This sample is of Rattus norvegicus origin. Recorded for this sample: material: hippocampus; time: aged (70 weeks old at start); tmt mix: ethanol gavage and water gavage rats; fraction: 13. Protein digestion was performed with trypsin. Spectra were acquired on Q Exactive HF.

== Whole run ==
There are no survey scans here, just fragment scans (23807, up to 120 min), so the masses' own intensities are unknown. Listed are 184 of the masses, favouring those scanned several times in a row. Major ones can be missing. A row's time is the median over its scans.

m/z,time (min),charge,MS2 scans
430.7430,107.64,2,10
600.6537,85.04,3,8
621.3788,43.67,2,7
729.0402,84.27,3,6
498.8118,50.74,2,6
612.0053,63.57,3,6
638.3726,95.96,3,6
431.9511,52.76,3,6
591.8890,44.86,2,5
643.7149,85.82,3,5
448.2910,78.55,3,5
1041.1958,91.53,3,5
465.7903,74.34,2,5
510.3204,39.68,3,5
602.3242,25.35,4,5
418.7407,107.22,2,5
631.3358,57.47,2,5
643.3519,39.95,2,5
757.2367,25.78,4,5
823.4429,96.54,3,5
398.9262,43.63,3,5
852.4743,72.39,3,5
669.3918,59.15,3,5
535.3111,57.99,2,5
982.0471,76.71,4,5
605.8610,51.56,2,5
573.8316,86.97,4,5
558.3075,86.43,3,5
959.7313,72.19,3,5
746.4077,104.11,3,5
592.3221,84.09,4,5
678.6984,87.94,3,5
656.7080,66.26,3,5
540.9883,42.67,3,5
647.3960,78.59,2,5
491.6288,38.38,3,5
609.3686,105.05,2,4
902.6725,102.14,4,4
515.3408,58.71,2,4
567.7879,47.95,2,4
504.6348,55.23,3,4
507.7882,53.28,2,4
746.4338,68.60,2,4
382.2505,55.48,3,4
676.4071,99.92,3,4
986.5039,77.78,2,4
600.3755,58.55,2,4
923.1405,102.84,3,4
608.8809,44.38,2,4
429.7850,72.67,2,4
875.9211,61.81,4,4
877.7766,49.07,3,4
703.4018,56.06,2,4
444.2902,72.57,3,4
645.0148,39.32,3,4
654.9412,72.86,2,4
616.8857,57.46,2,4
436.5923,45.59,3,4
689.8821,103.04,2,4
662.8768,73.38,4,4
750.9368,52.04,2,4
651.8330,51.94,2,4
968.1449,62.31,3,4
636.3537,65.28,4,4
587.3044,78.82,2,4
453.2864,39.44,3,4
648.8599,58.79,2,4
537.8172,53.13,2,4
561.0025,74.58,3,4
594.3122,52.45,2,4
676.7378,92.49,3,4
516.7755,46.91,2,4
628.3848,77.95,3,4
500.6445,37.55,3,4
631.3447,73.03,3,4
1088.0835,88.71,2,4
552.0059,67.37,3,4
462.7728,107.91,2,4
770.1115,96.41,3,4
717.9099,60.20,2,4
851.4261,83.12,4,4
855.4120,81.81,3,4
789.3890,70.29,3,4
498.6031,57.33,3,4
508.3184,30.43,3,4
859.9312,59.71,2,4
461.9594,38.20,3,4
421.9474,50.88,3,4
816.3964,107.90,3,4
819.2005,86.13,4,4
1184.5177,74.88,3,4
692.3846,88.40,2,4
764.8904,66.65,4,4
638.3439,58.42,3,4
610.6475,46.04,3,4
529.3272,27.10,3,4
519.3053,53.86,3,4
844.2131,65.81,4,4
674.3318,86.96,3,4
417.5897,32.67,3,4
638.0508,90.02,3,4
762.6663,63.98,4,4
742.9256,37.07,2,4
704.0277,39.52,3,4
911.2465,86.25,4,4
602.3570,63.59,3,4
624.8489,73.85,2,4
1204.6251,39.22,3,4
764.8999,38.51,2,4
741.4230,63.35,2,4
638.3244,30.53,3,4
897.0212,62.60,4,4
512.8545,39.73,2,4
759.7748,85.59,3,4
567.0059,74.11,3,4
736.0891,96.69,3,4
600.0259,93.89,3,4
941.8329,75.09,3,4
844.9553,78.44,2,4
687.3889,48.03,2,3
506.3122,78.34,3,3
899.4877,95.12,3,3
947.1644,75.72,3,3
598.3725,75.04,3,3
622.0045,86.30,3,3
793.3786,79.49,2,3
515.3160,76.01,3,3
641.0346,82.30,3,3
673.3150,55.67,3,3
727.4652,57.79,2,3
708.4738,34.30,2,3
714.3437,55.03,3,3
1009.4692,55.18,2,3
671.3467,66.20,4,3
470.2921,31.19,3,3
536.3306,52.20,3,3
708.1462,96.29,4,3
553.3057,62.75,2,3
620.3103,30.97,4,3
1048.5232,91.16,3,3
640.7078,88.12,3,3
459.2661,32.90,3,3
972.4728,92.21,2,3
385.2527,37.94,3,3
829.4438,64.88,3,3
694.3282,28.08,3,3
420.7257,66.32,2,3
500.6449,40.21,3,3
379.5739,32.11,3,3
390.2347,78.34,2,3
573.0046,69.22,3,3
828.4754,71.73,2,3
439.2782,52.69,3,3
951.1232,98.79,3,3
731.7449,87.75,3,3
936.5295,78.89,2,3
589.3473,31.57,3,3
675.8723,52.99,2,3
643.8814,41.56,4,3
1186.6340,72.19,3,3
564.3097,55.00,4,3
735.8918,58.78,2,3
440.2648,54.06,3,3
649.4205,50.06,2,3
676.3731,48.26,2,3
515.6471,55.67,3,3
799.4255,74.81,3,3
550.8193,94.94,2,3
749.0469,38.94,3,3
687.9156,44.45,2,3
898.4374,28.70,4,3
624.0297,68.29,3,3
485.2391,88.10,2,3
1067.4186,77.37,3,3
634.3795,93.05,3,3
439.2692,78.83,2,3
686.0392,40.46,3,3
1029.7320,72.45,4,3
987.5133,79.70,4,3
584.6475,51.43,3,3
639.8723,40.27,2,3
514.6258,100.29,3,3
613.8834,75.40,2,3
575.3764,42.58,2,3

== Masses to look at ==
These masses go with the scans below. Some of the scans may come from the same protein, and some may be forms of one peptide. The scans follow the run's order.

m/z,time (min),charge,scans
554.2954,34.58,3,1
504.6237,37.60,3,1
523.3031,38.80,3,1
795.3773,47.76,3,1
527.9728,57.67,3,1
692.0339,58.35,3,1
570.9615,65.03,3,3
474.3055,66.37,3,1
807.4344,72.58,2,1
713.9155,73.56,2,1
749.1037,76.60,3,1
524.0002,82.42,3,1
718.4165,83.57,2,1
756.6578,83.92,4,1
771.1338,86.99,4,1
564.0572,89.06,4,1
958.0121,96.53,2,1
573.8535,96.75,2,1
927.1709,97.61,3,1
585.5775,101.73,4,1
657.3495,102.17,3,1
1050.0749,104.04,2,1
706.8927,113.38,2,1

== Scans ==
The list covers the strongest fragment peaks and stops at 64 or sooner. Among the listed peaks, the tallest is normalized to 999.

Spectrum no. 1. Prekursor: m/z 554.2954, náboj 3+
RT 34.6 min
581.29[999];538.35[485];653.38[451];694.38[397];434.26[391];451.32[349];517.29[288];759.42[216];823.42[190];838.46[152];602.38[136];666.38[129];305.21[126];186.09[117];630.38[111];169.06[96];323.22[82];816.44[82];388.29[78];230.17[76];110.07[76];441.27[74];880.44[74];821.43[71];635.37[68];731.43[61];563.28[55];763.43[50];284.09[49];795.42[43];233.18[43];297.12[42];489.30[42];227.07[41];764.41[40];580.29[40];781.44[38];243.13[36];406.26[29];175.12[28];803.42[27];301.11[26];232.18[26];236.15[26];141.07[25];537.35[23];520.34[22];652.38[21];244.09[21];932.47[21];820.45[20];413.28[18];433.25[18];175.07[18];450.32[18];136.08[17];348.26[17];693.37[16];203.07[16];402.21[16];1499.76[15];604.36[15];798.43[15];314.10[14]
Identified fragments:
m/z 175.07: int DS-CO
m/z 186.09: int GQ
m/z 203.07: int DS
m/z 243.13: int LE
m/z 244.09: int QD
m/z 301.11: int GQD
m/z 305.21: whole tag
m/z 406.26: a1
m/z 434.26: b1
m/z 451.32: y1
m/z 517.29: b2-CH4SO
m/z 520.34: y2-H2O
m/z 538.35: y2
m/z 563.28: b2-H2O
m/z 581.29: b2
m/z 630.38: b3-CH4SO
m/z 635.37: y3-H2O
m/z 653.38: y3
m/z 666.38: a3
m/z 694.38: b3
m/z 759.42: b4-CH4SO
m/z 763.43: y4-H2O
m/z 764.41: y4-NH3
m/z 781.44: y4
m/z 795.42: a4
m/z 816.44: b5-CH4SO
m/z 820.45: y5-H2O
m/z 821.43: y5-NH3
m/z 823.42: b4
m/z 838.46: y5
m/z 880.44: b5
Possible identities:
1. (+304.21)-EM(+15.99)LEGQDSK(+304.21): high
From: WD repeat-containing protein 37 (Wdr37, A0ABK0LE87)

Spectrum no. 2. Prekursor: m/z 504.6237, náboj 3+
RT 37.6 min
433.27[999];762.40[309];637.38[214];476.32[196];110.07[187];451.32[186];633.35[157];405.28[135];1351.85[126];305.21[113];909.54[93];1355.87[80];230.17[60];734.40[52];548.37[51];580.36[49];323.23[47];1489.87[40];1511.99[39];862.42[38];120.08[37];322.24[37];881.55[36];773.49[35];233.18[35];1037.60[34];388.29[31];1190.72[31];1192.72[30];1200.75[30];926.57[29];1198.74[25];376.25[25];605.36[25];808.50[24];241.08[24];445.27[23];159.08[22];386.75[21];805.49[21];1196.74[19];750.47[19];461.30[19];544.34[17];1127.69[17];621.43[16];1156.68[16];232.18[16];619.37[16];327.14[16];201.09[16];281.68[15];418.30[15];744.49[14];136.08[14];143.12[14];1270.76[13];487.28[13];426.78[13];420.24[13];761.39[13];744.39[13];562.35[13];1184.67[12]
Identified fragments:
m/z 201.09: int AE
m/z 281.68: y2-H2O²⁺
m/z 305.21: whole tag
m/z 405.28: a1
m/z 433.27: b1
m/z 451.32: y1
m/z 476.32: a2
m/z 487.28: b2-NH3
m/z 562.35: y2-H2O
m/z 580.36: y2
m/z 605.36: a3
m/z 619.37: y3-H2O
m/z 633.35: b3
m/z 637.38: y3
m/z 734.40: a4
m/z 744.39: b4-H2O
m/z 750.47: y4
m/z 762.40: b4
Possible identities:
1. (+304.21)-QAEEIGEK(+304.21): high
From: Plectin (Plec, P30427)

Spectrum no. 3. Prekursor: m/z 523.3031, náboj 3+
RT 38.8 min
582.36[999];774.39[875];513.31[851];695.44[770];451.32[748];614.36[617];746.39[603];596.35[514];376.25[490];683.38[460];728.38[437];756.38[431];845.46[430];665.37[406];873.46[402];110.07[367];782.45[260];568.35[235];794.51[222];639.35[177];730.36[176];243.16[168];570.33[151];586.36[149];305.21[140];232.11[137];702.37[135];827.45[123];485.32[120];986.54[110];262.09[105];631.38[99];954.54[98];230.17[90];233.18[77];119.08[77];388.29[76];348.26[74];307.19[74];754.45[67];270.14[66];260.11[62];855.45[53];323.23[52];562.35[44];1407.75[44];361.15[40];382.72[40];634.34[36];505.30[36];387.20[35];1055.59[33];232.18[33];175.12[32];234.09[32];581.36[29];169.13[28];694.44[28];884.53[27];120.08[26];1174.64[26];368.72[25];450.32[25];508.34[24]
Identified fragments:
m/z 110.07: imm(H)
m/z 232.11: int C(+57.02)V-CO
m/z 234.09: int TC(+57.02)-CO
m/z 260.11: int C(+57.02)V
m/z 262.09: int TC(+57.02)
m/z 305.21: whole tag
m/z 348.26: a1
m/z 361.15: int TC(+57.02)V
m/z 376.25: b1
m/z 451.32: y1
m/z 485.32: a2
m/z 513.31: b2
m/z 582.36: y2
m/z 586.36: a3
m/z 596.35: b3-H2O
m/z 614.36: b3
m/z 695.44: y3
m/z 746.39: a4
m/z 756.38: b4-H2O
m/z 774.39: b4
m/z 794.51: y4
m/z 845.46: a5
m/z 855.45: b5-H2O
m/z 873.46: b5
m/z 954.54: y5
m/z 986.54: b6
m/z 1055.59: y6
m/z 1174.64: y7-H2O
Possible identities:
1. (+304.21)-AHTC(+57.02)VLMK(+304.21): high
From: RCR-type E3 ubiquitin transferase (Mycbp2, A0A8I6A2N3)

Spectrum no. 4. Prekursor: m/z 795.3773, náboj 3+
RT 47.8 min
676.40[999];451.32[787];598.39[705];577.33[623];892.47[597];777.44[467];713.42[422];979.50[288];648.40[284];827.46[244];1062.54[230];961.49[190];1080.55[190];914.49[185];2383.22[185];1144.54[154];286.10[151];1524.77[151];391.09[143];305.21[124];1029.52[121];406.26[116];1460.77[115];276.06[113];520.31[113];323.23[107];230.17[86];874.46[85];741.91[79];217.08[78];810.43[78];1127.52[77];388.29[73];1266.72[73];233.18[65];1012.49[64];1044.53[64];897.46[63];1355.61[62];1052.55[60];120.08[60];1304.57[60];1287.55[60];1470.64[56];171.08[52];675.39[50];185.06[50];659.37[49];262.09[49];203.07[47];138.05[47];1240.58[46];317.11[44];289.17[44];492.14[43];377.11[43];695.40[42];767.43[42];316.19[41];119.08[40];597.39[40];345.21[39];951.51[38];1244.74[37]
Identified fragments:
m/z 120.08: imm(F)
m/z 185.06: int DS-H2O
m/z 203.07: int DS
m/z 217.08: int TD
m/z 262.09: int TC(+57.02)
m/z 276.06: int C(+57.02)D
m/z 305.21: whole tag
m/z 317.11: int DSN
m/z 377.11: int TC(+57.02)D
m/z 391.09: int C(+57.02)DD
m/z 406.26: b1
m/z 451.32: y1
m/z 492.14: int TC(+57.02)DD
m/z 520.31: b2
m/z 577.33: b3
m/z 598.39: y2
m/z 648.40: a4
m/z 659.37: b4-NH3
m/z 676.40: b4
m/z 695.40: y3-H2O
m/z 713.42: y3
m/z 777.44: b5
m/z 810.43: y4-NH3
m/z 827.46: y4
m/z 874.46: b6-H2O
m/z 892.47: b6
m/z 897.46: y5-NH3
m/z 914.49: y5
m/z 951.51: a7
m/z 961.49: b7-H2O
m/z 979.50: b7
m/z 1012.49: y6-NH3
m/z 1029.52: y6
m/z 1052.55: a8
m/z 1062.54: b8-H2O
m/z 1080.55: b8
m/z 1127.52: y7-NH3
m/z 1144.54: y7
m/z 1240.58: b9
m/z 1287.55: y8-NH3
m/z 1304.57: y8
m/z 1355.61: b10
m/z 1470.64: b11
Possible identities:
1. (+304.21)-TNGVTDSTC(+57.02)DDSNDFK(+304.21): high
From: RCR-type E3 ubiquitin transferase (Mycbp2, A0A8I6A2N3)

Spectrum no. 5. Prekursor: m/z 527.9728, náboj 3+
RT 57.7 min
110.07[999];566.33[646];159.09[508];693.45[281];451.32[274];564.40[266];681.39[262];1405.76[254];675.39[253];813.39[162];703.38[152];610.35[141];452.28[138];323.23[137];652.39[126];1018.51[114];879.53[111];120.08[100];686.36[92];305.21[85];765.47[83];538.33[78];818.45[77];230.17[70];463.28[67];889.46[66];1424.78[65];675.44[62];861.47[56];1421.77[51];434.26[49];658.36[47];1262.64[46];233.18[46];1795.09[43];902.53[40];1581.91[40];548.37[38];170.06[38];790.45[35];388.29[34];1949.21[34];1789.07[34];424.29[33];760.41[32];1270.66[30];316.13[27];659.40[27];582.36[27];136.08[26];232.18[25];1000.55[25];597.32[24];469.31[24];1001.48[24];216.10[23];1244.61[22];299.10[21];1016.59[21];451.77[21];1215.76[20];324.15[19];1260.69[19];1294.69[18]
Identified fragments:
m/z 110.07: imm(H)
m/z 120.08: imm(F)
m/z 159.09: imm(W)
m/z 305.21: whole tag
m/z 316.13: int WE
m/z 324.15: int HW
m/z 424.29: a1
m/z 451.32: y1
m/z 452.28: b1
m/z 538.33: a2
m/z 564.40: y2
m/z 566.33: b2
m/z 675.39: a3
m/z 675.44: y3-H2O
m/z 686.36: b3-NH3
m/z 693.45: y3
m/z 703.38: b3
m/z 861.47: a4
m/z 879.53: y4
m/z 889.46: b4
m/z 1001.48: b5-NH3
m/z 1016.59: y5
m/z 1018.51: b5
m/z 1581.91: p
Possible identities:
1. (+304.21)-FNHWELK(+304.21): high
From: Bifunctional glutamate/proline--tRNA ligase (Eprs1, A0A8I6GJ92)

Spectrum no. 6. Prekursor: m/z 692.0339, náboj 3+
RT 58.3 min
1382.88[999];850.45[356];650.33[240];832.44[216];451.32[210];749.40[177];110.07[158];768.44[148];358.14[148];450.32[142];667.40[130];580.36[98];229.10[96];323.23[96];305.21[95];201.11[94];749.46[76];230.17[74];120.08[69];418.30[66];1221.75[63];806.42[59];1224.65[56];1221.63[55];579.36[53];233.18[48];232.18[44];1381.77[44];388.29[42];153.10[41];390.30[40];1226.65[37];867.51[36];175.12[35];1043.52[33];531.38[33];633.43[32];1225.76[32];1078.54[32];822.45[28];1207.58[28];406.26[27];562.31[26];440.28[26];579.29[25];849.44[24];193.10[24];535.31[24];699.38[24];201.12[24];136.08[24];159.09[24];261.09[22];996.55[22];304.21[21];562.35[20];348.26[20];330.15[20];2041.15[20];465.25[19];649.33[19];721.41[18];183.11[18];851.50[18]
Identified fragments:
m/z 305.21: whole tag
m/z 330.15: int TPM
m/z 358.14: int PME
m/z 406.26: b1
m/z 451.32: y1
m/z 535.31: b2
m/z 562.35: y2-H2O
m/z 580.36: y2
m/z 650.33: b3
m/z 667.40: y3
m/z 721.41: a4
m/z 749.40: b4
m/z 768.44: y4
m/z 822.45: a5
m/z 832.44: b5-H2O
m/z 850.45: b5
m/z 867.51: y5
m/z 996.55: y6
m/z 1078.54: b7
m/z 1207.58: b8
m/z 1224.65: y8
Possible identities:
1. (+304.21)-TEDVTPMEVTSEK(+304.21): high
From: Nuclear factor of activated T-cells 5 (Nfat5, D3ZGB1)

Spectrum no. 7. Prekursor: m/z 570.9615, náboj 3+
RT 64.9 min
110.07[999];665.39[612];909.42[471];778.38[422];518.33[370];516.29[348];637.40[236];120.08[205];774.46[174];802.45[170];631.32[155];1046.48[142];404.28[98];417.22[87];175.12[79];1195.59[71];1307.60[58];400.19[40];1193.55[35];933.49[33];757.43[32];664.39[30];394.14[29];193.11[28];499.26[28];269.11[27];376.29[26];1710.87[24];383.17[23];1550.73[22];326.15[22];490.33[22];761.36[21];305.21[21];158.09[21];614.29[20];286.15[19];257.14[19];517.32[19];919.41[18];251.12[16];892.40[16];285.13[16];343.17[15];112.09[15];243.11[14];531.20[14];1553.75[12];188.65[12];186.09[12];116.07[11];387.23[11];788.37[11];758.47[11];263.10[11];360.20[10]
Identified fragments:
m/z 110.07: imm(H)
m/z 112.09: imm(R-NH3)
m/z 120.08: imm(F)
m/z 158.09: y1-NH3
m/z 175.12: y1
m/z 186.09: int GQ
m/z 243.11: int GGQ
m/z 257.14: int FH-CO
m/z 263.10: int FD
m/z 269.11: int HM
m/z 285.13: int FH
m/z 286.15: y2-NH3
m/z 305.21: whole tag
m/z 343.17: y3-NH3
m/z 360.20: y3
m/z 376.29: a1
m/z 394.14: int MFD
m/z 400.19: y4-NH3
m/z 404.28: b1
m/z 417.22: y4
m/z 490.33: a2
m/z 499.26: y5-NH3
m/z 516.29: y5
m/z 518.33: b2
m/z 531.20: int HMFD
m/z 614.29: y6-NH3
m/z 631.32: y6
m/z 637.40: a3
m/z 665.39: b3
m/z 761.36: y7-NH3
m/z 774.46: a4
m/z 778.38: y7
m/z 802.45: b4
m/z 892.40: y8-NH3
m/z 909.42: y8
m/z 933.49: b5
m/z 1046.48: y9
m/z 1193.55: y10
m/z 1195.59: b7
m/z 1307.60: y11
m/z 1710.87: p
Possible identities:
1. (+304.21)-VNFHMFDVGGQR: high
From: Guanine nucleotide-binding protein G(olf) subunit alpha (Gnal, P38406) (or a close relative)

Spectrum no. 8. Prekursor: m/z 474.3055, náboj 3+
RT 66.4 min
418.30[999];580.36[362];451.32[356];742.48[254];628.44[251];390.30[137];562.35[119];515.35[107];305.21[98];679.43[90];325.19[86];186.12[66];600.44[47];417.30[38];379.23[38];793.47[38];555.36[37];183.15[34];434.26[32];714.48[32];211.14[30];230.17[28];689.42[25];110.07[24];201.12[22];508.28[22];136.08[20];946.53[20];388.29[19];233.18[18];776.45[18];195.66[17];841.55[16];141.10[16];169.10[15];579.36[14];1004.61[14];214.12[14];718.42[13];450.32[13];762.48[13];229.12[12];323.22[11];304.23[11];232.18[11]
Identified fragments:
m/z 183.15: int PL-CO
m/z 186.12: int NV-CO
m/z 201.12: int VE-CO
m/z 211.14: int PL
m/z 214.12: int NV
m/z 229.12: int VE
m/z 305.21: whole tag
m/z 325.19: int PLN
m/z 390.30: a1
m/z 418.30: b1
m/z 451.32: y1
m/z 515.35: b2
m/z 562.35: y2-H2O
m/z 580.36: y2
m/z 600.44: a3
m/z 628.44: b3
m/z 679.43: y3
m/z 714.48: a4
m/z 742.48: b4
m/z 776.45: y4-NH3
m/z 793.47: y4
m/z 841.55: b5
Possible identities:
1. (+304.21)-IPLNVEK(+304.21): high
From: Acetyl-CoA carboxylase 1 (Acaca, P11497)

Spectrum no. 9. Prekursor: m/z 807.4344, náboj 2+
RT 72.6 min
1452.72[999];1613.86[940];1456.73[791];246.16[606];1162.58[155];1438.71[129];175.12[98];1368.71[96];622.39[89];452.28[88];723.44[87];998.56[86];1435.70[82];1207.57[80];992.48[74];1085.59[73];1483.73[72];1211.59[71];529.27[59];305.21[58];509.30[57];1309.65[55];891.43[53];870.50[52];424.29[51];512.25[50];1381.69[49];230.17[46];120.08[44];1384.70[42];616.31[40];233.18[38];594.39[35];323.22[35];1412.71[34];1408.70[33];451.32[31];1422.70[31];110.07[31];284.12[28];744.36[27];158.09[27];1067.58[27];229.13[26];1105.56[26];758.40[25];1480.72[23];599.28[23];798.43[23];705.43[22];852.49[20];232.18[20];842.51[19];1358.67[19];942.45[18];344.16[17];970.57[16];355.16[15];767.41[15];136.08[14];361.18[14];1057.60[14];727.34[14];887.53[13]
Identified fragments:
m/z 120.08: imm(F)
m/z 158.09: y1-NH3
m/z 175.12: y1
m/z 229.13: y2-NH3
m/z 246.16: y2
m/z 284.12: int PAD
m/z 305.21: whole tag
m/z 344.16: y3-NH3
m/z 355.16: int PADA
m/z 361.18: y3
m/z 424.29: a1
m/z 452.28: b1
m/z 509.30: b2
m/z 512.25: y5-NH3
m/z 529.27: y5
m/z 594.39: a3
m/z 599.28: y6-NH3
m/z 616.31: y6
m/z 622.39: b3
m/z 705.43: b4-H2O
m/z 723.44: b4
m/z 727.34: y7-NH3
m/z 744.36: y7
m/z 798.43: p-H2O²⁺
m/z 842.51: a5
m/z 852.49: b5-H2O
m/z 870.50: b5
m/z 891.43: y8
m/z 970.57: a6
m/z 992.48: y9
m/z 998.56: b6
m/z 1057.60: a7
m/z 1067.58: b7-H2O
m/z 1085.59: b7
m/z 1105.56: y10
m/z 1162.58: y11
m/z 1368.71: b10
m/z 1613.86: p
Possible identities:
1. (+304.21)-FGLTFQSPADAR: high
From: Sprouty-related, EVH1 domain-containing protein 2 (Spred2, Q3C2P8)

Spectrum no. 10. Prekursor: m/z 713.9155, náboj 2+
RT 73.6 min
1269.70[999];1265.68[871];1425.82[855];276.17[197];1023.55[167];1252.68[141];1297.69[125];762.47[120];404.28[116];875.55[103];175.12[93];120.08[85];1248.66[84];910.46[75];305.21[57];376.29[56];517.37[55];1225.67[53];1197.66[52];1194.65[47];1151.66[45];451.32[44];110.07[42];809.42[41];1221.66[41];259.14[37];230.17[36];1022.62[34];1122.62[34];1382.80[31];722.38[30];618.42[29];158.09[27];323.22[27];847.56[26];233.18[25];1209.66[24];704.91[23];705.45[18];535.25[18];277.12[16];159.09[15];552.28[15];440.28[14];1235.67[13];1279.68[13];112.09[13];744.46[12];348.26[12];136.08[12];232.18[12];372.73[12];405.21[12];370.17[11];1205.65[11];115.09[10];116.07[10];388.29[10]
Identified fragments:
m/z 112.09: imm(R-NH3)
m/z 120.08: imm(F)
m/z 158.09: y1-NH3
m/z 175.12: y1
m/z 259.14: y2-NH3
m/z 276.17: y2
m/z 305.21: whole tag
m/z 376.29: a1
m/z 404.28: b1
m/z 405.21: y3
m/z 517.37: b2
m/z 535.25: y4-NH3
m/z 552.28: y4
m/z 618.42: b3
m/z 704.91: p-H2O²⁺
m/z 705.45: b4
m/z 722.38: y6
m/z 744.46: b5-H2O
m/z 762.47: b5
m/z 809.42: y7
m/z 847.56: a6
m/z 875.55: b6
m/z 910.46: y8
m/z 1022.62: b7
m/z 1023.55: y9
m/z 1151.66: b8
Possible identities:
1. (+304.21)-VLTSGIFETR: high
From: Guanine nucleotide-binding protein G(olf) subunit alpha (Gnal, P38406)

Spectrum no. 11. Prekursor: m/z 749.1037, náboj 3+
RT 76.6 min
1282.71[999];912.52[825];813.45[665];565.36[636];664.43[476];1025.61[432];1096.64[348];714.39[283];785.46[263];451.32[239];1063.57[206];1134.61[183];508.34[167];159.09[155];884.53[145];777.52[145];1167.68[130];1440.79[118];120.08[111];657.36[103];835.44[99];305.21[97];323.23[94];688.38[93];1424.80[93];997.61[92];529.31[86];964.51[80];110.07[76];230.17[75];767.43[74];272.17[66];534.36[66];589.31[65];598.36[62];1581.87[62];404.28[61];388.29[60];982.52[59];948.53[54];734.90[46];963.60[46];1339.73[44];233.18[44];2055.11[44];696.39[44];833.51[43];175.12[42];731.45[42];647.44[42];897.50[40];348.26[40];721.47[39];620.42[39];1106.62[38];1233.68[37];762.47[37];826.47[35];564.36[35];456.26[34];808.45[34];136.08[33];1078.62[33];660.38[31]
Identified fragments:
m/z 110.07: imm(H)
m/z 159.09: imm(W)
m/z 305.21: whole tag
m/z 451.32: y1
m/z 456.26: int WLVG
m/z 508.34: y2
m/z 529.31: b2
m/z 565.36: y3
m/z 657.36: b3
m/z 664.43: y4
m/z 714.39: b4
m/z 734.90: b11²⁺
m/z 777.52: y5
m/z 785.46: a5
m/z 813.45: b5
m/z 884.53: a6
m/z 912.52: b6
m/z 963.60: y6
m/z 997.61: a7
m/z 1025.61: b7
m/z 1078.62: y7
m/z 1096.64: b8
m/z 1167.68: b9
m/z 1282.71: b10
m/z 1581.87: b12
Possible identities:
1. (+304.21)-SHQGVVIAADWLVGGK(+304.21): high
From: WD repeat-containing protein 37 (Wdr37, A0ABK0LE87)

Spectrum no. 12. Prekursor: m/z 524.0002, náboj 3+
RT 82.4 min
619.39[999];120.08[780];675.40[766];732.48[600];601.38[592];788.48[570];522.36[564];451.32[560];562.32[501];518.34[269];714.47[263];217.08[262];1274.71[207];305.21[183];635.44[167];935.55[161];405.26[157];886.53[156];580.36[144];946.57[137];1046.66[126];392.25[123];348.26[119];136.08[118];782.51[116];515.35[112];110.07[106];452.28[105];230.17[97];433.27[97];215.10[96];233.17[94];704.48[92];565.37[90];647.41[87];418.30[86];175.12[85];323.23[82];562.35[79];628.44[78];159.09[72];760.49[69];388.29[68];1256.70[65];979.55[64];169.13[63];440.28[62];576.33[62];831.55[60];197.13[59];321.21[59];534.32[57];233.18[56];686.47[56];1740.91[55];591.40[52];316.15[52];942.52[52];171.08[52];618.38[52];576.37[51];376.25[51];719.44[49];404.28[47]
Identified fragments:
m/z 120.08: imm(F)
m/z 305.21: whole tag
m/z 433.27: b1
m/z 451.32: y1
m/z 522.36: y2
m/z 534.32: a2
m/z 562.32: b2
m/z 635.44: y3
m/z 647.41: a3
m/z 675.40: b3
m/z 760.49: a4
m/z 782.51: y4
m/z 788.48: b4
m/z 935.55: b5
Possible identities:
1. (+304.21)-QELIFLAK(+304.21): high
From: Tax1-binding protein 1 homolog (Tax1bp1, Q66HA4)

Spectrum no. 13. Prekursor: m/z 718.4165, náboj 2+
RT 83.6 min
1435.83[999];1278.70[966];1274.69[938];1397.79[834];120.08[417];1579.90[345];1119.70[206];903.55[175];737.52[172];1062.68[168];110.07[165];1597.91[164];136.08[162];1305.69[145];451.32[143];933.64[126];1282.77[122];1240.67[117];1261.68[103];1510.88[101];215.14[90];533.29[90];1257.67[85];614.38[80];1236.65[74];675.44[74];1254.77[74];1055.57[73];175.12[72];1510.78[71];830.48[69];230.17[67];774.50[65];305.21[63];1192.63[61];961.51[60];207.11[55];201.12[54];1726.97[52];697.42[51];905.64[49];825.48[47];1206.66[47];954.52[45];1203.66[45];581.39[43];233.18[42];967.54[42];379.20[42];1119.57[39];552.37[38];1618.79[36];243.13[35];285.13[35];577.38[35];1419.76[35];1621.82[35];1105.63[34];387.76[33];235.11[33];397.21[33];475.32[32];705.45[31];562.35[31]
Identified fragments:
m/z 175.12: y1
m/z 305.21: whole tag
m/z 475.32: b2
m/z 533.29: y5
m/z 562.35: b3
m/z 675.44: b4
m/z 774.50: b5
m/z 903.55: b6
m/z 961.51: y9
m/z 1105.63: b8
m/z 1435.83: p
Possible identities:
1. (+304.21)-GLSLVEMAVGR: fairly high
From: Dual specificity mitogen-activated protein kinase kinase 1 (Map2k1, Q01986)

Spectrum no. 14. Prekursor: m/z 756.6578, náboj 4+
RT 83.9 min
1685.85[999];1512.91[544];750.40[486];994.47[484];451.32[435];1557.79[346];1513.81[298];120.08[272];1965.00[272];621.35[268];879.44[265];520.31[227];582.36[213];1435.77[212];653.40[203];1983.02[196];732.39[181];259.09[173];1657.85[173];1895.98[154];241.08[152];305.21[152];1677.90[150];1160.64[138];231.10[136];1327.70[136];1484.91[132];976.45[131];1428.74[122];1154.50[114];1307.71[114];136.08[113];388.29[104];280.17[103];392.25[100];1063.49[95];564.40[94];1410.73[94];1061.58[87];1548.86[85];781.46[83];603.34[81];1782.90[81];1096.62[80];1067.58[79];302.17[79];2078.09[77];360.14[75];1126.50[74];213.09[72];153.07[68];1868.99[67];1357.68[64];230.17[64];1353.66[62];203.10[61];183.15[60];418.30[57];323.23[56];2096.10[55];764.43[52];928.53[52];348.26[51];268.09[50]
Identified fragments:
m/z 120.08: imm(F)
m/z 136.08: imm(Y)
m/z 305.21: whole tag
m/z 348.26: a1
m/z 451.32: y1
m/z 582.36: y2
m/z 653.40: y3
m/z 764.43: y4-NH3
m/z 781.46: y4
m/z 928.53: y5
m/z 1067.58: b7
m/z 1327.70: b9
m/z 1410.73: b10-H2O
m/z 1428.74: b10
m/z 1557.79: b11
m/z 1657.85: a12
m/z 1685.85: b12
m/z 1782.90: b13
m/z 1895.98: b14
m/z 1965.00: b15-H2O
m/z 1983.02: b15
m/z 2078.09: b16-H2O
m/z 2096.10: b16
Possible identities:
1. (+304.21)-AVTGYRDPYTEQPISLFQAMK(+304.21): high
From: Plectin (Plec, P30427)

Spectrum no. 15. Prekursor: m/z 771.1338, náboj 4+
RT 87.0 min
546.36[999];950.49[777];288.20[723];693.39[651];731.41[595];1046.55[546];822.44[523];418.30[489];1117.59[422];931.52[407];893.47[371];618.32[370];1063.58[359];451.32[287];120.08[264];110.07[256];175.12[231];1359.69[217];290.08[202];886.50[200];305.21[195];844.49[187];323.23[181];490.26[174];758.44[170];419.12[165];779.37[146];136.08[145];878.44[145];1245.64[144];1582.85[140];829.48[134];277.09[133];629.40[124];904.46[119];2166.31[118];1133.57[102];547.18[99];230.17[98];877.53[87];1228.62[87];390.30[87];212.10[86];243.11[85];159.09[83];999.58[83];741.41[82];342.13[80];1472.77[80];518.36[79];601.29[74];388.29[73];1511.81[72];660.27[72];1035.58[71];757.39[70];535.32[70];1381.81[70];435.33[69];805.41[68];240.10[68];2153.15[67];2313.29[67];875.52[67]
Identified fragments:
m/z 175.12: y1
m/z 243.11: int NQ
m/z 277.09: int M(+15.99)E
m/z 288.20: y2
m/z 290.08: int C(+57.02)E
m/z 305.21: whole tag
m/z 390.30: a1
m/z 418.30: b1
m/z 419.12: int C(+57.02)EE
m/z 490.26: y4
m/z 518.36: a2
m/z 546.36: b2
m/z 547.18: int C(+57.02)EEQ
m/z 601.29: y5-NH3
m/z 618.32: y5
m/z 629.40: b3-CH4SO
m/z 693.39: b3
m/z 731.41: y6
m/z 758.44: b4-CH4SO
m/z 805.41: b4-NH3
m/z 822.44: b4
m/z 829.48: b5-CH4SO
m/z 844.49: y7
m/z 886.50: b6-CH4SO
m/z 893.47: b5
m/z 931.52: y8
m/z 950.49: b6
m/z 999.58: b7-CH4SO
m/z 1035.58: a7
m/z 1046.55: y9
m/z 1063.58: b7
m/z 1117.59: y10
m/z 1228.62: y11-NH3
m/z 1245.64: y11
m/z 1359.69: y12
m/z 1472.77: y13
Possible identities:
1. (+304.21)-LQM(+15.99)EAGLC(+57.02)EEQLNQADSLLQSDIR: high
From: a variant or close relative of Plectin (Plec, P30427)

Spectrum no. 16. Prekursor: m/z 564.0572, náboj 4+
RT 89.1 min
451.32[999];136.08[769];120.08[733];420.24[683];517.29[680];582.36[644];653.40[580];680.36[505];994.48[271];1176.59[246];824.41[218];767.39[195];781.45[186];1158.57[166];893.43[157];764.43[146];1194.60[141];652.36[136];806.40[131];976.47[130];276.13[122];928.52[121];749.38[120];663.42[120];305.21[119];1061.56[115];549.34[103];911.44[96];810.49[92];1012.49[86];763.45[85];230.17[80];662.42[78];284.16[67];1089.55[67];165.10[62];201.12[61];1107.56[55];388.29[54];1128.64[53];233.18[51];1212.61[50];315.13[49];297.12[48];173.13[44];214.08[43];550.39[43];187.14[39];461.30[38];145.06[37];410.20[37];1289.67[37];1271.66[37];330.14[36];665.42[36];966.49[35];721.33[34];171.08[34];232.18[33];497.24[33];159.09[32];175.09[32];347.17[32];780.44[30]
Identified fragments:
m/z 120.08: imm(F)
m/z 136.08: imm(Y)
m/z 145.06: int SG
m/z 173.13: int IS-CO
m/z 201.12: int IS
m/z 276.13: int FQ
m/z 305.21: whole tag
m/z 347.17: int FQA
m/z 420.24: b1
m/z 451.32: y1
m/z 517.29: b2
m/z 582.36: y2
m/z 652.36: a3
m/z 653.40: y3
m/z 680.36: b3
m/z 749.38: b4-H2O
m/z 763.45: y4-H2O
m/z 764.43: y4-NH3
m/z 767.39: b4
m/z 781.45: y4
m/z 806.40: b5-H2O
m/z 824.41: b5
m/z 893.43: b6-H2O
m/z 911.44: b6
m/z 928.52: y5
m/z 994.48: b7-H2O
m/z 1012.49: b7
m/z 1107.56: b8-H2O
m/z 1128.64: y7
m/z 1194.60: b9-H2O
m/z 1212.61: b9
Possible identities:
1. (+304.21)-DPYSGSTISLFQAMK(+304.21): high
From: Plectin (Plec, P30427)

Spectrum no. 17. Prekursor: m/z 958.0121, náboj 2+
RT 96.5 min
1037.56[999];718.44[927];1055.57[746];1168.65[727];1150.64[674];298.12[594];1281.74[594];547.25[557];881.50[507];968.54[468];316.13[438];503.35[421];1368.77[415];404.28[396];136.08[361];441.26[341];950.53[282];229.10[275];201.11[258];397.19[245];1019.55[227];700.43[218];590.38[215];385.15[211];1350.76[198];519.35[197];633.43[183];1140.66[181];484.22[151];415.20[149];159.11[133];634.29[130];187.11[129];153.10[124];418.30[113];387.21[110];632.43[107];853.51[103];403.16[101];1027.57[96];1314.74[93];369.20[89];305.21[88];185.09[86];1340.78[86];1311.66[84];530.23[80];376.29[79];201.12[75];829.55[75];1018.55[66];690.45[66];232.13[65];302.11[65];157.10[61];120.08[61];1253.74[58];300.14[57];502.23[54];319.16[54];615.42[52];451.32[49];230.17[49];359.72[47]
Identified fragments:
m/z 136.08: imm(Y)
m/z 157.10: int SP-CO
m/z 159.11: int VS-CO
m/z 185.09: int SP
m/z 187.11: int VS
m/z 201.11: int PM-CO
m/z 201.12: int SL
m/z 229.10: int PM
m/z 232.13: y2
m/z 298.12: int SPM-H2O
m/z 305.21: whole tag
m/z 316.13: int SPM
m/z 319.16: y3
m/z 376.29: a1
m/z 403.16: int SPMS
m/z 404.28: b1
m/z 415.20: int PMSV
m/z 503.35: b2
m/z 530.23: y5-NH3
m/z 547.25: y5
m/z 590.38: b3
m/z 634.29: y6
m/z 690.45: a4
m/z 700.43: b4-H2O
m/z 718.44: b4
m/z 853.51: a5
m/z 881.50: b5
m/z 950.53: b6-H2O
m/z 968.54: b6
m/z 1027.57: a7
m/z 1037.56: b7-H2O
m/z 1055.57: b7
m/z 1140.66: a8
m/z 1150.64: b8-H2O
m/z 1168.65: b8
m/z 1253.74: a9
m/z 1281.74: b9
m/z 1340.78: a10
m/z 1350.76: b10-H2O
m/z 1368.77: b10
Possible identities:
1. (+304.21)-VVSQYSSLLSPMSVN: high
From: T-complex protein 1 subunit delta (Cct4, Q7TPB1)

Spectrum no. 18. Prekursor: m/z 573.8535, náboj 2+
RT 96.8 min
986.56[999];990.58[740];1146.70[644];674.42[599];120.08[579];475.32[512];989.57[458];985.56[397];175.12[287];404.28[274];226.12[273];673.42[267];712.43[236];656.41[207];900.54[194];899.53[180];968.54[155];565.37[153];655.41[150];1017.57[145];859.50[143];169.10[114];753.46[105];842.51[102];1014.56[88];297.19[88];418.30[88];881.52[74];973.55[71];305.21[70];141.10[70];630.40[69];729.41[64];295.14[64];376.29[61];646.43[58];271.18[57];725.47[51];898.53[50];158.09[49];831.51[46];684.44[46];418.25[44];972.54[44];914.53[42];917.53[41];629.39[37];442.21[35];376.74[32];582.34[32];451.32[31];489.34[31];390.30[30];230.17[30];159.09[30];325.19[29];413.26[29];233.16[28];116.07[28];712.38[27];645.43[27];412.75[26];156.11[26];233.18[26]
Identified fragments: nothing assigned
Possible identities: unknown

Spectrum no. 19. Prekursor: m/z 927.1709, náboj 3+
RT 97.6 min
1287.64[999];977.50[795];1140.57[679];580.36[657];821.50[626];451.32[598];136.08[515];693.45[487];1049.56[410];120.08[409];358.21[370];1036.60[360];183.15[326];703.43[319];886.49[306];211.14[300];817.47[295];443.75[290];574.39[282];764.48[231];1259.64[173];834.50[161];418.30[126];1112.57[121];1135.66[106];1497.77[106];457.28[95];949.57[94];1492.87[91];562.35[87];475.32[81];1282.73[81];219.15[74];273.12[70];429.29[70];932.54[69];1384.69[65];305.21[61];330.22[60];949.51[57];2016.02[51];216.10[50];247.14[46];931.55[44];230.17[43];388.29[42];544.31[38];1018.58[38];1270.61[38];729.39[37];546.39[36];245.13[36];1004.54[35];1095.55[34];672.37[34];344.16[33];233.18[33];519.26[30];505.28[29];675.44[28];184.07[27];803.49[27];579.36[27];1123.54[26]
Identified fragments:
m/z 120.08: imm(F)
m/z 136.08: imm(Y)
m/z 183.15: int PI-CO
m/z 211.14: int PI
m/z 216.10: int SQ
m/z 219.15: int FV-CO
m/z 245.13: int FP
m/z 247.14: int FV
m/z 273.12: int SQG
m/z 305.21: whole tag
m/z 344.16: int SQGA
m/z 358.21: int FPI
m/z 418.30: b1
m/z 451.32: y1
m/z 457.28: int PIFV
m/z 475.32: b2
m/z 505.28: int FPIF
m/z 544.31: int PIFVS
m/z 546.39: a3
m/z 562.35: y2-H2O
m/z 574.39: b3
m/z 580.36: y2
m/z 672.37: int PIFVSQ
m/z 675.44: y3-H2O
m/z 693.45: y3
m/z 703.43: b4
m/z 764.48: y4
m/z 803.49: y5-H2O
m/z 817.47: b5
m/z 821.50: y5
m/z 931.55: y6-H2O
m/z 932.54: y6-NH3
m/z 949.51: a6
m/z 949.57: y6
m/z 977.50: b6
m/z 1018.58: y7-H2O
m/z 1036.60: y7
m/z 1112.57: a7
m/z 1123.54: b7-NH3
m/z 1135.66: y8
m/z 1140.57: b7
m/z 1259.64: a8
m/z 1270.61: b8-NH3
m/z 1282.73: y9
m/z 1287.64: b8
m/z 1384.69: b9
m/z 1492.87: y11
m/z 1497.77: b10
m/z 2016.02: b15
Possible identities:
1. (+304.21)-LGVENC(+57.02)YFPIFVSQGALEK(+304.21): high
From: Bifunctional glutamate/proline--tRNA ligase (Eprs1, A0A8I6GJ92)

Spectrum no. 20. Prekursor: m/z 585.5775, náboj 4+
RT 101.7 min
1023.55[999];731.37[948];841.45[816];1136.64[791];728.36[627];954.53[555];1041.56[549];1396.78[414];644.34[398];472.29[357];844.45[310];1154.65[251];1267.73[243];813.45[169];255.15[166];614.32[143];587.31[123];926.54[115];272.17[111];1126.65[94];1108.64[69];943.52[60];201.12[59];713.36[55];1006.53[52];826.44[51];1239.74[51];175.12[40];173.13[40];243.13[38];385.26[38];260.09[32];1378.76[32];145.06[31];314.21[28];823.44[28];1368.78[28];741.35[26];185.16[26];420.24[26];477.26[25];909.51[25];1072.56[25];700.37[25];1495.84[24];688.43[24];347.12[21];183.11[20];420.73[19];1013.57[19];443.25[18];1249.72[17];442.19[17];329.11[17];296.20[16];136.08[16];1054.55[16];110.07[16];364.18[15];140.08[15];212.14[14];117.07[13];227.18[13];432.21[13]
Identified fragments:
m/z 110.07: imm(H)
m/z 117.07: int SG-CO
m/z 145.06: int SG
m/z 173.13: int IS-CO
m/z 175.12: y1
m/z 183.11: int IS-H2O
m/z 201.12: int IS
m/z 227.18: int LI
m/z 243.13: int LE
m/z 255.15: y2-NH3
m/z 260.09: int SGD
m/z 272.17: y2
m/z 296.20: int LIS-H2O
m/z 314.21: int LIS
m/z 347.12: int SGDS
m/z 385.26: y3
m/z 420.24: b1
m/z 443.25: int SLLE
m/z 472.29: y4
m/z 477.26: b2
m/z 587.31: y5
m/z 614.32: b3
m/z 644.34: y6
m/z 700.37: a4
m/z 713.36: y7-H2O
m/z 728.36: b4
m/z 731.37: y7
m/z 813.45: a5
m/z 823.44: b5-H2O
m/z 826.44: y8-H2O
m/z 841.45: b5
m/z 844.45: y8
m/z 926.54: a6
m/z 943.52: y9
m/z 954.53: b6
m/z 1013.57: a7
m/z 1023.55: b7-H2O
m/z 1041.56: b7
m/z 1054.55: y10-H2O
m/z 1072.56: y10
m/z 1126.65: a8
m/z 1136.64: b8-H2O
m/z 1154.65: b8
m/z 1239.74: a9
m/z 1249.72: b9-H2O
m/z 1267.73: b9
m/z 1368.78: a10
m/z 1378.76: b10-H2O
m/z 1396.78: b10
m/z 1495.84: b11
Possible identities:
1. (+304.21)-DGHNLISLLEVLSGDSLPR: high
From: Plectin (Plec, P30427)

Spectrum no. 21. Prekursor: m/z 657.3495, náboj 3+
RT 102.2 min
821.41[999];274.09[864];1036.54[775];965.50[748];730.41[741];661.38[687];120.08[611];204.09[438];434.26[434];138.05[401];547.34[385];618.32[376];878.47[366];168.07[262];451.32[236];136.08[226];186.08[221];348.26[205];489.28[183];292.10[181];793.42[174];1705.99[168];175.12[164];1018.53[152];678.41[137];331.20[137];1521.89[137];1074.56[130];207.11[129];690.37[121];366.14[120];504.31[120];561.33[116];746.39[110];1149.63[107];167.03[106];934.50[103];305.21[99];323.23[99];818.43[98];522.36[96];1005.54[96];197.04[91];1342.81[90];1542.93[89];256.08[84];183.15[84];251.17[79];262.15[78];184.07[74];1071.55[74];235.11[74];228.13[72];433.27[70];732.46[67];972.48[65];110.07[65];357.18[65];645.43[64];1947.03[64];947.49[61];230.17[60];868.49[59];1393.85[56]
Identified fragments:
m/z 120.08: imm(F)
m/z 175.12: y1
m/z 207.11: int SF-CO
m/z 228.13: int IN
m/z 235.11: int SF
m/z 262.15: y2
m/z 305.21: whole tag
m/z 357.18: int LEN
m/z 434.26: b1
m/z 489.28: y4
m/z 547.34: b2
m/z 618.32: y5
m/z 661.38: b3
m/z 793.42: a4
m/z 821.41: b4
m/z 878.47: y7
m/z 934.50: b5
m/z 947.49: y8-H2O
m/z 965.50: y8
m/z 1005.54: b6
m/z 1018.53: y9-H2O
m/z 1036.54: y9
m/z 1074.56: b7-H2O
m/z 1149.63: y10
Possible identities:
1. (+304.21)-EINC(+57.02)LASFLENLSR: high
From: Tax1-binding protein 1 homolog (Tax1bp1, Q66HA4)

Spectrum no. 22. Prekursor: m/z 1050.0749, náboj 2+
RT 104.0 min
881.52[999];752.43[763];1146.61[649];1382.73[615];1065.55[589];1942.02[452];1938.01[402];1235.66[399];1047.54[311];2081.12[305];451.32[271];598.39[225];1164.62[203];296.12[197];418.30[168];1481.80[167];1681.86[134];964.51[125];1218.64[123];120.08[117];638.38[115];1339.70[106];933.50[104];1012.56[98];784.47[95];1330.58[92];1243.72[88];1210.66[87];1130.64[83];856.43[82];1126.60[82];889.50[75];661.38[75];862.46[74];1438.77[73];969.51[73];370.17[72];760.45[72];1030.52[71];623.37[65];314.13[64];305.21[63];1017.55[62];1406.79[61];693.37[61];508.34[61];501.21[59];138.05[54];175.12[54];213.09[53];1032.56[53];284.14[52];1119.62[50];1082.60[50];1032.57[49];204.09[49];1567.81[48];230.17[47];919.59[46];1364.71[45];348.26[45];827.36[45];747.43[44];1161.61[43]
Identified fragments:
m/z 175.12: y1
m/z 305.21: whole tag
m/z 418.30: b1
m/z 661.38: b3
m/z 693.37: y5
m/z 760.45: b4
m/z 856.43: y6
m/z 889.50: b5
m/z 969.51: y7
m/z 1017.55: b6
m/z 1082.60: y8
m/z 1130.64: b7
m/z 1210.66: y9
m/z 1243.72: b8
m/z 1339.70: y10
m/z 1406.79: b9
m/z 1438.77: y11
m/z 1567.81: y12
m/z 1681.86: y13
Possible identities:
1. (+304.21)-LNEVEQLLYYLQNR: high
From: Kinesin-associated protein 3 (Kifap3, A0A0G2K0P1)

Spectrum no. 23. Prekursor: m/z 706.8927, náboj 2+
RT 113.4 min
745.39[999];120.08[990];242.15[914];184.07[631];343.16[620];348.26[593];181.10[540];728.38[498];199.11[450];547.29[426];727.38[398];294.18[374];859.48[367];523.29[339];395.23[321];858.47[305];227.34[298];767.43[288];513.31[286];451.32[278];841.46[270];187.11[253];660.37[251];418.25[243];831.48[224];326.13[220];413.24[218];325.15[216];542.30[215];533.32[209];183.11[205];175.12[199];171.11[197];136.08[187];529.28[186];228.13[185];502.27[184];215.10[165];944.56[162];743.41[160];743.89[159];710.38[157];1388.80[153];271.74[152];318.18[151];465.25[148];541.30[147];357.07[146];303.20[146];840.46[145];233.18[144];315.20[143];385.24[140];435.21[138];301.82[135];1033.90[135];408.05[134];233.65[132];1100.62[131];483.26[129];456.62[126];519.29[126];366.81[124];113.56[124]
Identified fragments: nothing assigned
Possible identities: none found

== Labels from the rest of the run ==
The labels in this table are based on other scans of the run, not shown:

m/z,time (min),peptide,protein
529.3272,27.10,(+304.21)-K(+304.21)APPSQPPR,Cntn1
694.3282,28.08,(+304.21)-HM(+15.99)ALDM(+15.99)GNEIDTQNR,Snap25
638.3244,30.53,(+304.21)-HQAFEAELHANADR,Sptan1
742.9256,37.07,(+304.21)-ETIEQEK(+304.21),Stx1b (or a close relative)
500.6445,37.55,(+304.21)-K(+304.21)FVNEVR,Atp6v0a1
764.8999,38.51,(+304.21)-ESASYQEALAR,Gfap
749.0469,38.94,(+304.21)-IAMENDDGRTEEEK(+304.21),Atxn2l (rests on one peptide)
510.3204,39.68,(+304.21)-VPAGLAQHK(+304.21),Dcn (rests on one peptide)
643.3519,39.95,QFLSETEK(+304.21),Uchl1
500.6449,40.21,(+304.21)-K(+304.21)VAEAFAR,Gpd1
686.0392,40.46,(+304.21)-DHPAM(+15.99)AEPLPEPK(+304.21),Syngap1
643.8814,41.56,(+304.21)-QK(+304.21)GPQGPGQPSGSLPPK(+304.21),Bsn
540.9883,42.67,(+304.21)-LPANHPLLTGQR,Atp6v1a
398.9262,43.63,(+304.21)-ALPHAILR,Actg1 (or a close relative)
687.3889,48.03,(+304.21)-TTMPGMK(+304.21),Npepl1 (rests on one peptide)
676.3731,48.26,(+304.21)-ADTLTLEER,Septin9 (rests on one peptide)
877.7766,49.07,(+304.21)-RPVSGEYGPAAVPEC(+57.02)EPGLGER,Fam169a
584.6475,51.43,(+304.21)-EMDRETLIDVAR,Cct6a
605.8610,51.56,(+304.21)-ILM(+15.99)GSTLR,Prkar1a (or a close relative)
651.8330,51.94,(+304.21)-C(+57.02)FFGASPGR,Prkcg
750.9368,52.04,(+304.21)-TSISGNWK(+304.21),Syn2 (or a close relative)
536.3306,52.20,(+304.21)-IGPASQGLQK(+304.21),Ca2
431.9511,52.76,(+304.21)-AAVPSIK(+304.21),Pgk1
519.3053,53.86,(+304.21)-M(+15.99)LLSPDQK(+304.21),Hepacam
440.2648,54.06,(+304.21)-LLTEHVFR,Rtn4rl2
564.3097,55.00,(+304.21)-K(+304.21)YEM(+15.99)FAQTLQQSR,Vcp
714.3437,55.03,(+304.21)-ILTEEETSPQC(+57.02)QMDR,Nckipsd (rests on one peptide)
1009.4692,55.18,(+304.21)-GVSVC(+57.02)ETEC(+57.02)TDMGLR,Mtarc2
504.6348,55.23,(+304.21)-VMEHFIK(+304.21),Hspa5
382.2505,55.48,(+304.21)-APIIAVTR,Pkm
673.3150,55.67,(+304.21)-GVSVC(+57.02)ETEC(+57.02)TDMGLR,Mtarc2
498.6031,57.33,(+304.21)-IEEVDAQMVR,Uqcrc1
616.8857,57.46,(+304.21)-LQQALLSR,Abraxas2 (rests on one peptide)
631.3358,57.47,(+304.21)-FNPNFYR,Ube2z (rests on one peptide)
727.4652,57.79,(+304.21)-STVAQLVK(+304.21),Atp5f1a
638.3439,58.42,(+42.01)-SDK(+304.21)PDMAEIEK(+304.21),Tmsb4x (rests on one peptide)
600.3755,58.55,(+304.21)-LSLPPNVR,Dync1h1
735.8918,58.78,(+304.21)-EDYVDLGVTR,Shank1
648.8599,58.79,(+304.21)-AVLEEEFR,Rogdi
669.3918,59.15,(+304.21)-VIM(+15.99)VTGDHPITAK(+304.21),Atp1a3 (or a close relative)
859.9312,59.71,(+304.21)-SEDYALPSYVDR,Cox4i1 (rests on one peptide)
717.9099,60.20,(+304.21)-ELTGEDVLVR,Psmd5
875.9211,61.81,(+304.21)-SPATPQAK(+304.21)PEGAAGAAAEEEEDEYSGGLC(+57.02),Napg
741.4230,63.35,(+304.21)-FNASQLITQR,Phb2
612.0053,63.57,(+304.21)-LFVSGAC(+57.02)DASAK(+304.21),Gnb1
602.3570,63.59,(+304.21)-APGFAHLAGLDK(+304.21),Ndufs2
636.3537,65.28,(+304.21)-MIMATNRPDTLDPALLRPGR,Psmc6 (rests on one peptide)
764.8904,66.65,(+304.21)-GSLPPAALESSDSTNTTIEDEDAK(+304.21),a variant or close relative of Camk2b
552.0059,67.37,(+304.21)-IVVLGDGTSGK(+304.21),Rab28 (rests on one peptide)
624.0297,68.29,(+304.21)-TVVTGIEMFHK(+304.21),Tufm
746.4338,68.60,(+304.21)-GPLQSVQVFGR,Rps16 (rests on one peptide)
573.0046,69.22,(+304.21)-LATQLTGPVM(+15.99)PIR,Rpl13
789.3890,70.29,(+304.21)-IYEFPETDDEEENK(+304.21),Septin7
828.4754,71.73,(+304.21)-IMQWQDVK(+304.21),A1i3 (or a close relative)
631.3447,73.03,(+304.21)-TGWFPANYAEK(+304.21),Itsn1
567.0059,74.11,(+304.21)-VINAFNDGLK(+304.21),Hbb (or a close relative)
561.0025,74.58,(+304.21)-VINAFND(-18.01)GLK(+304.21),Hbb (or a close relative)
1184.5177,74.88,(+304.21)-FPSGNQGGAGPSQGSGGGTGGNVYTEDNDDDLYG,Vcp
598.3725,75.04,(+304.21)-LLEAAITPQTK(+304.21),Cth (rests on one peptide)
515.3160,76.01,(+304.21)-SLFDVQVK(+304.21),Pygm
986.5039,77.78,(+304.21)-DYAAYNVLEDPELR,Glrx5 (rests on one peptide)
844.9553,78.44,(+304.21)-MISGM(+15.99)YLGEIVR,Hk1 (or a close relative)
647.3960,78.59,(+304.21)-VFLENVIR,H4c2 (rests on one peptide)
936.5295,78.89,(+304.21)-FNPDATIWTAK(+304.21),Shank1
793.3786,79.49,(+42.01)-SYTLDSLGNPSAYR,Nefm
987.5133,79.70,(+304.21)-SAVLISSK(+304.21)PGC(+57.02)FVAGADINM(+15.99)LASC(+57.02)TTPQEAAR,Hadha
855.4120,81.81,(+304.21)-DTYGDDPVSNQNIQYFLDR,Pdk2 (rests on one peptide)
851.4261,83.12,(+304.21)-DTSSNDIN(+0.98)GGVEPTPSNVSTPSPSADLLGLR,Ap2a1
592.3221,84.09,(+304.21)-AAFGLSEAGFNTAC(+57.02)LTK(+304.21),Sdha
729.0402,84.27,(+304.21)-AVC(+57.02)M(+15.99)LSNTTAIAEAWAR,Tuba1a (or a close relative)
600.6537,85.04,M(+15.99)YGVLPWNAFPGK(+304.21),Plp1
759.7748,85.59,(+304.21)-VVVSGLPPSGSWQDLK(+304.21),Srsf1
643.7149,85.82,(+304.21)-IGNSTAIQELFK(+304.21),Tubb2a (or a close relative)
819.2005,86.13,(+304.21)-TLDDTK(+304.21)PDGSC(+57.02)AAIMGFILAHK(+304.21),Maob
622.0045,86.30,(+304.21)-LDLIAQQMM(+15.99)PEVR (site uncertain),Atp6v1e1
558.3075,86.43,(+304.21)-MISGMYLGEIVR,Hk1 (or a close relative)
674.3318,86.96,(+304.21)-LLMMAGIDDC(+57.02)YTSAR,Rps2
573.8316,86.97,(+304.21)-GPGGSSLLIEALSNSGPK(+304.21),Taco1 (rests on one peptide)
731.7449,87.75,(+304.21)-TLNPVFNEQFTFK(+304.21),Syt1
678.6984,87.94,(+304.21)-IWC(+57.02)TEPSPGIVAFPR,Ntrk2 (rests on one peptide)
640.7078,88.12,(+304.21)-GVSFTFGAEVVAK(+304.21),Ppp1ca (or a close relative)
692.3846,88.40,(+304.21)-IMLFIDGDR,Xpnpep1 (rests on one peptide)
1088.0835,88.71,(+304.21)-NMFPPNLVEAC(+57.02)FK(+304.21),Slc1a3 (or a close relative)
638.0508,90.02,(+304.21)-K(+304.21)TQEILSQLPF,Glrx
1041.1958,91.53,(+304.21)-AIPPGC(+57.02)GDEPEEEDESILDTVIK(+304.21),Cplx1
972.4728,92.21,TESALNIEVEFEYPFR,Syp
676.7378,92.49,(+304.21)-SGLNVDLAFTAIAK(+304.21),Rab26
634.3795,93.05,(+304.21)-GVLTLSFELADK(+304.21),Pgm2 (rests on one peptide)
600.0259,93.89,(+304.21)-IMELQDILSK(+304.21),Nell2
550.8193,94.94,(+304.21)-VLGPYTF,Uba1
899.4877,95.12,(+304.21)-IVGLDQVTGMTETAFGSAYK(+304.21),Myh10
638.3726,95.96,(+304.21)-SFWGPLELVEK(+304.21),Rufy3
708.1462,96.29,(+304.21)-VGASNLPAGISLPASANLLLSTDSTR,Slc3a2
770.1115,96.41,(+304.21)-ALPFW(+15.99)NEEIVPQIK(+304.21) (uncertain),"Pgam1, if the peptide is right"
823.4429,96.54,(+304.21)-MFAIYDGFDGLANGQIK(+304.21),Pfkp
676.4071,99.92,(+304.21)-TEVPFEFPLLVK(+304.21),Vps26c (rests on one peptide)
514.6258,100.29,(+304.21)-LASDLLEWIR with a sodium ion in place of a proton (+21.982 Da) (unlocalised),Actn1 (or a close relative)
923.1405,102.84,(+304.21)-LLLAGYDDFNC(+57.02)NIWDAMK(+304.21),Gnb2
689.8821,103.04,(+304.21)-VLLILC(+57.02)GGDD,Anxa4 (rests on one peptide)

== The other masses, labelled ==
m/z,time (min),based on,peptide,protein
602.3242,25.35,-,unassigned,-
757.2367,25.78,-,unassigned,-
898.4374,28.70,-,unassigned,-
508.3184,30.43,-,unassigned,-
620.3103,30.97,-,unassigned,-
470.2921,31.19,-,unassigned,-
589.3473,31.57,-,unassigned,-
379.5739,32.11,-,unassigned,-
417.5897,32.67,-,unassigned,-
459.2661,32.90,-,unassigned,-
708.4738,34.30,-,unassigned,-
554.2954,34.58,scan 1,(+304.21)-EM(+15.99)LEGQDSK(+304.21),Wdr37
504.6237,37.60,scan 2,(+304.21)-QAEEIGEK(+304.21),Plec
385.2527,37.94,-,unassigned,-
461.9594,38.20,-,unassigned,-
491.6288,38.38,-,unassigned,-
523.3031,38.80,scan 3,(+304.21)-AHTC(+57.02)VLMK(+304.21),Mycbp2
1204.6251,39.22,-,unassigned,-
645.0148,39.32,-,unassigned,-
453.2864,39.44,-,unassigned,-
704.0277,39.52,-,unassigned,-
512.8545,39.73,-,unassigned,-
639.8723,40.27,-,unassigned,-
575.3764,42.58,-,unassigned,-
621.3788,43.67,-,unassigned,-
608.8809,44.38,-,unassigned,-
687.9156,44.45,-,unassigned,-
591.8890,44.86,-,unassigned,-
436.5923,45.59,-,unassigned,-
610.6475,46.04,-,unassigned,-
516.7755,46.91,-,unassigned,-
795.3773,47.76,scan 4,(+304.21)-TNGVTDSTC(+57.02)DDSNDFK(+304.21),Mycbp2
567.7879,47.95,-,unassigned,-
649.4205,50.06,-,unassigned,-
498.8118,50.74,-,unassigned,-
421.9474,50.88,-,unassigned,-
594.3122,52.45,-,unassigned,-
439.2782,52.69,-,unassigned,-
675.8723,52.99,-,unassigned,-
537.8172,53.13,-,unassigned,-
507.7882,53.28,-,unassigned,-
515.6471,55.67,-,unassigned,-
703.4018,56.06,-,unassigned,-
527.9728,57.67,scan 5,(+304.21)-FNHWELK(+304.21),Eprs1
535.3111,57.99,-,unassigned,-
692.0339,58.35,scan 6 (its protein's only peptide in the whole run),(+304.21)-TEDVTPMEVTSEK(+304.21),Nfat5 (rests on one peptide)
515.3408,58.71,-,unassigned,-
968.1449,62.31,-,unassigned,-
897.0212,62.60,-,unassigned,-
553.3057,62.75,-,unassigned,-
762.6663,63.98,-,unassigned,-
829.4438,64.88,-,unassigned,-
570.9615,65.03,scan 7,(+304.21)-VNFHMFDVGGQR,Gnal (or a close relative)
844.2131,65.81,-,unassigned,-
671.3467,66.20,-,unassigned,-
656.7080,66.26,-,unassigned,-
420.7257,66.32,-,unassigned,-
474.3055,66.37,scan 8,(+304.21)-IPLNVEK(+304.21),Acaca
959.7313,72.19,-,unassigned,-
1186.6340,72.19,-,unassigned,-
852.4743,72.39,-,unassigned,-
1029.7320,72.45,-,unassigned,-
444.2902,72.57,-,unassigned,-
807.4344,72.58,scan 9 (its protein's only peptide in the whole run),(+304.21)-FGLTFQSPADAR,Spred2 (rests on one peptide)
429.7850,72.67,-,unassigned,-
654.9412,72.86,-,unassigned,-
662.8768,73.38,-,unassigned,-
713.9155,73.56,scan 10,(+304.21)-VLTSGIFETR,Gnal
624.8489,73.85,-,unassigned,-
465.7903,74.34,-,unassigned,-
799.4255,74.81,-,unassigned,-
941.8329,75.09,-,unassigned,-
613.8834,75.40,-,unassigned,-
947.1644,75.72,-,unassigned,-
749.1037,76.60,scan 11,(+304.21)-SHQGVVIAADWLVGGK(+304.21),Wdr37
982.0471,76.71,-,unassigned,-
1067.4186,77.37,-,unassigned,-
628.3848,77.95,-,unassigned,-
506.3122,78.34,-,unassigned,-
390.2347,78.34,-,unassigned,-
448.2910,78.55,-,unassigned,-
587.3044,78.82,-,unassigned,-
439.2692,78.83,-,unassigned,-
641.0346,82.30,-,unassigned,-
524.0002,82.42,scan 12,(+304.21)-QELIFLAK(+304.21),Tax1bp1
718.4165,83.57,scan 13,(+304.21)-GLSLVEMAVGR,Map2k1
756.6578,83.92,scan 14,(+304.21)-AVTGYRDPYTEQPISLFQAMK(+304.21),Plec
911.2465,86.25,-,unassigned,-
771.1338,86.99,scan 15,(+304.21)-LQM(+15.99)EAGLC(+57.02)EEQLNQADSLLQSDIR,a variant or close relative of Plec
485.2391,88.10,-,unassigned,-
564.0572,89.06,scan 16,(+304.21)-DPYSGSTISLFQAMK(+304.21),Plec
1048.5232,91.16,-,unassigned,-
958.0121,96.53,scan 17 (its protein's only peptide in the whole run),(+304.21)-VVSQYSSLLSPMSVN,Cct4 (rests on one peptide)
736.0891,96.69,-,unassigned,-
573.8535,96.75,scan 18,unassigned,-
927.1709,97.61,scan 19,(+304.21)-LGVENC(+57.02)YFPIFVSQGALEK(+304.21),Eprs1
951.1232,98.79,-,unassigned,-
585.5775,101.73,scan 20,(+304.21)-DGHNLISLLEVLSGDSLPR,Plec
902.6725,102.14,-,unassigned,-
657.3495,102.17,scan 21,(+304.21)-EINC(+57.02)LASFLENLSR,Tax1bp1
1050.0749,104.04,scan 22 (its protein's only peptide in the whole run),(+304.21)-LNEVEQLLYYLQNR,Kifap3 (rests on one peptide)
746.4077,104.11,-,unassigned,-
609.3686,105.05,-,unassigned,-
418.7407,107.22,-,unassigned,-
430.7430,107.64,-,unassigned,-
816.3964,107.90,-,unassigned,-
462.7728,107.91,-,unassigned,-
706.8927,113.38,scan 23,unassigned,-

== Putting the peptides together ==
- Scans 1 and 11: 2 peptides of WD repeat-containing protein 37 (Wdr37, A0ABK0LE87). These scans cover residues 41-49 and 281-296 of its 496 residues.
- Scans 2, 14, 15, 16 and 20: 5 peptides of Plectin (Plec, P30427) or of its close relatives.
- Scans 3 and 4: 2 peptides of RCR-type E3 ubiquitin transferase (Mycbp2, A0A8I6A2N3). These scans cover residues 807-814 and 3134-3149 of its 4865 residues.
- Scans 5 and 19: 2 peptides of Bifunctional glutamate/proline--tRNA ligase (Eprs1, A0A8I6GJ92). These scans cover residues 1078-1096 and 1362-1368 of its 1519 residues.
- Scans 7 and 10: 2 peptides of Guanine nucleotide-binding protein G(olf) subunit alpha (Gnal, P38406). These scans cover residues 189-198 and 204-215 of its 381 residues. 1 of the peptides could also come from a close relative.
- Scans 12 and 21: 2 peptides of Tax1-binding protein 1 homolog (Tax1bp1, Q66HA4). These scans cover residues 368-375 and 598-611 of its 813 residues.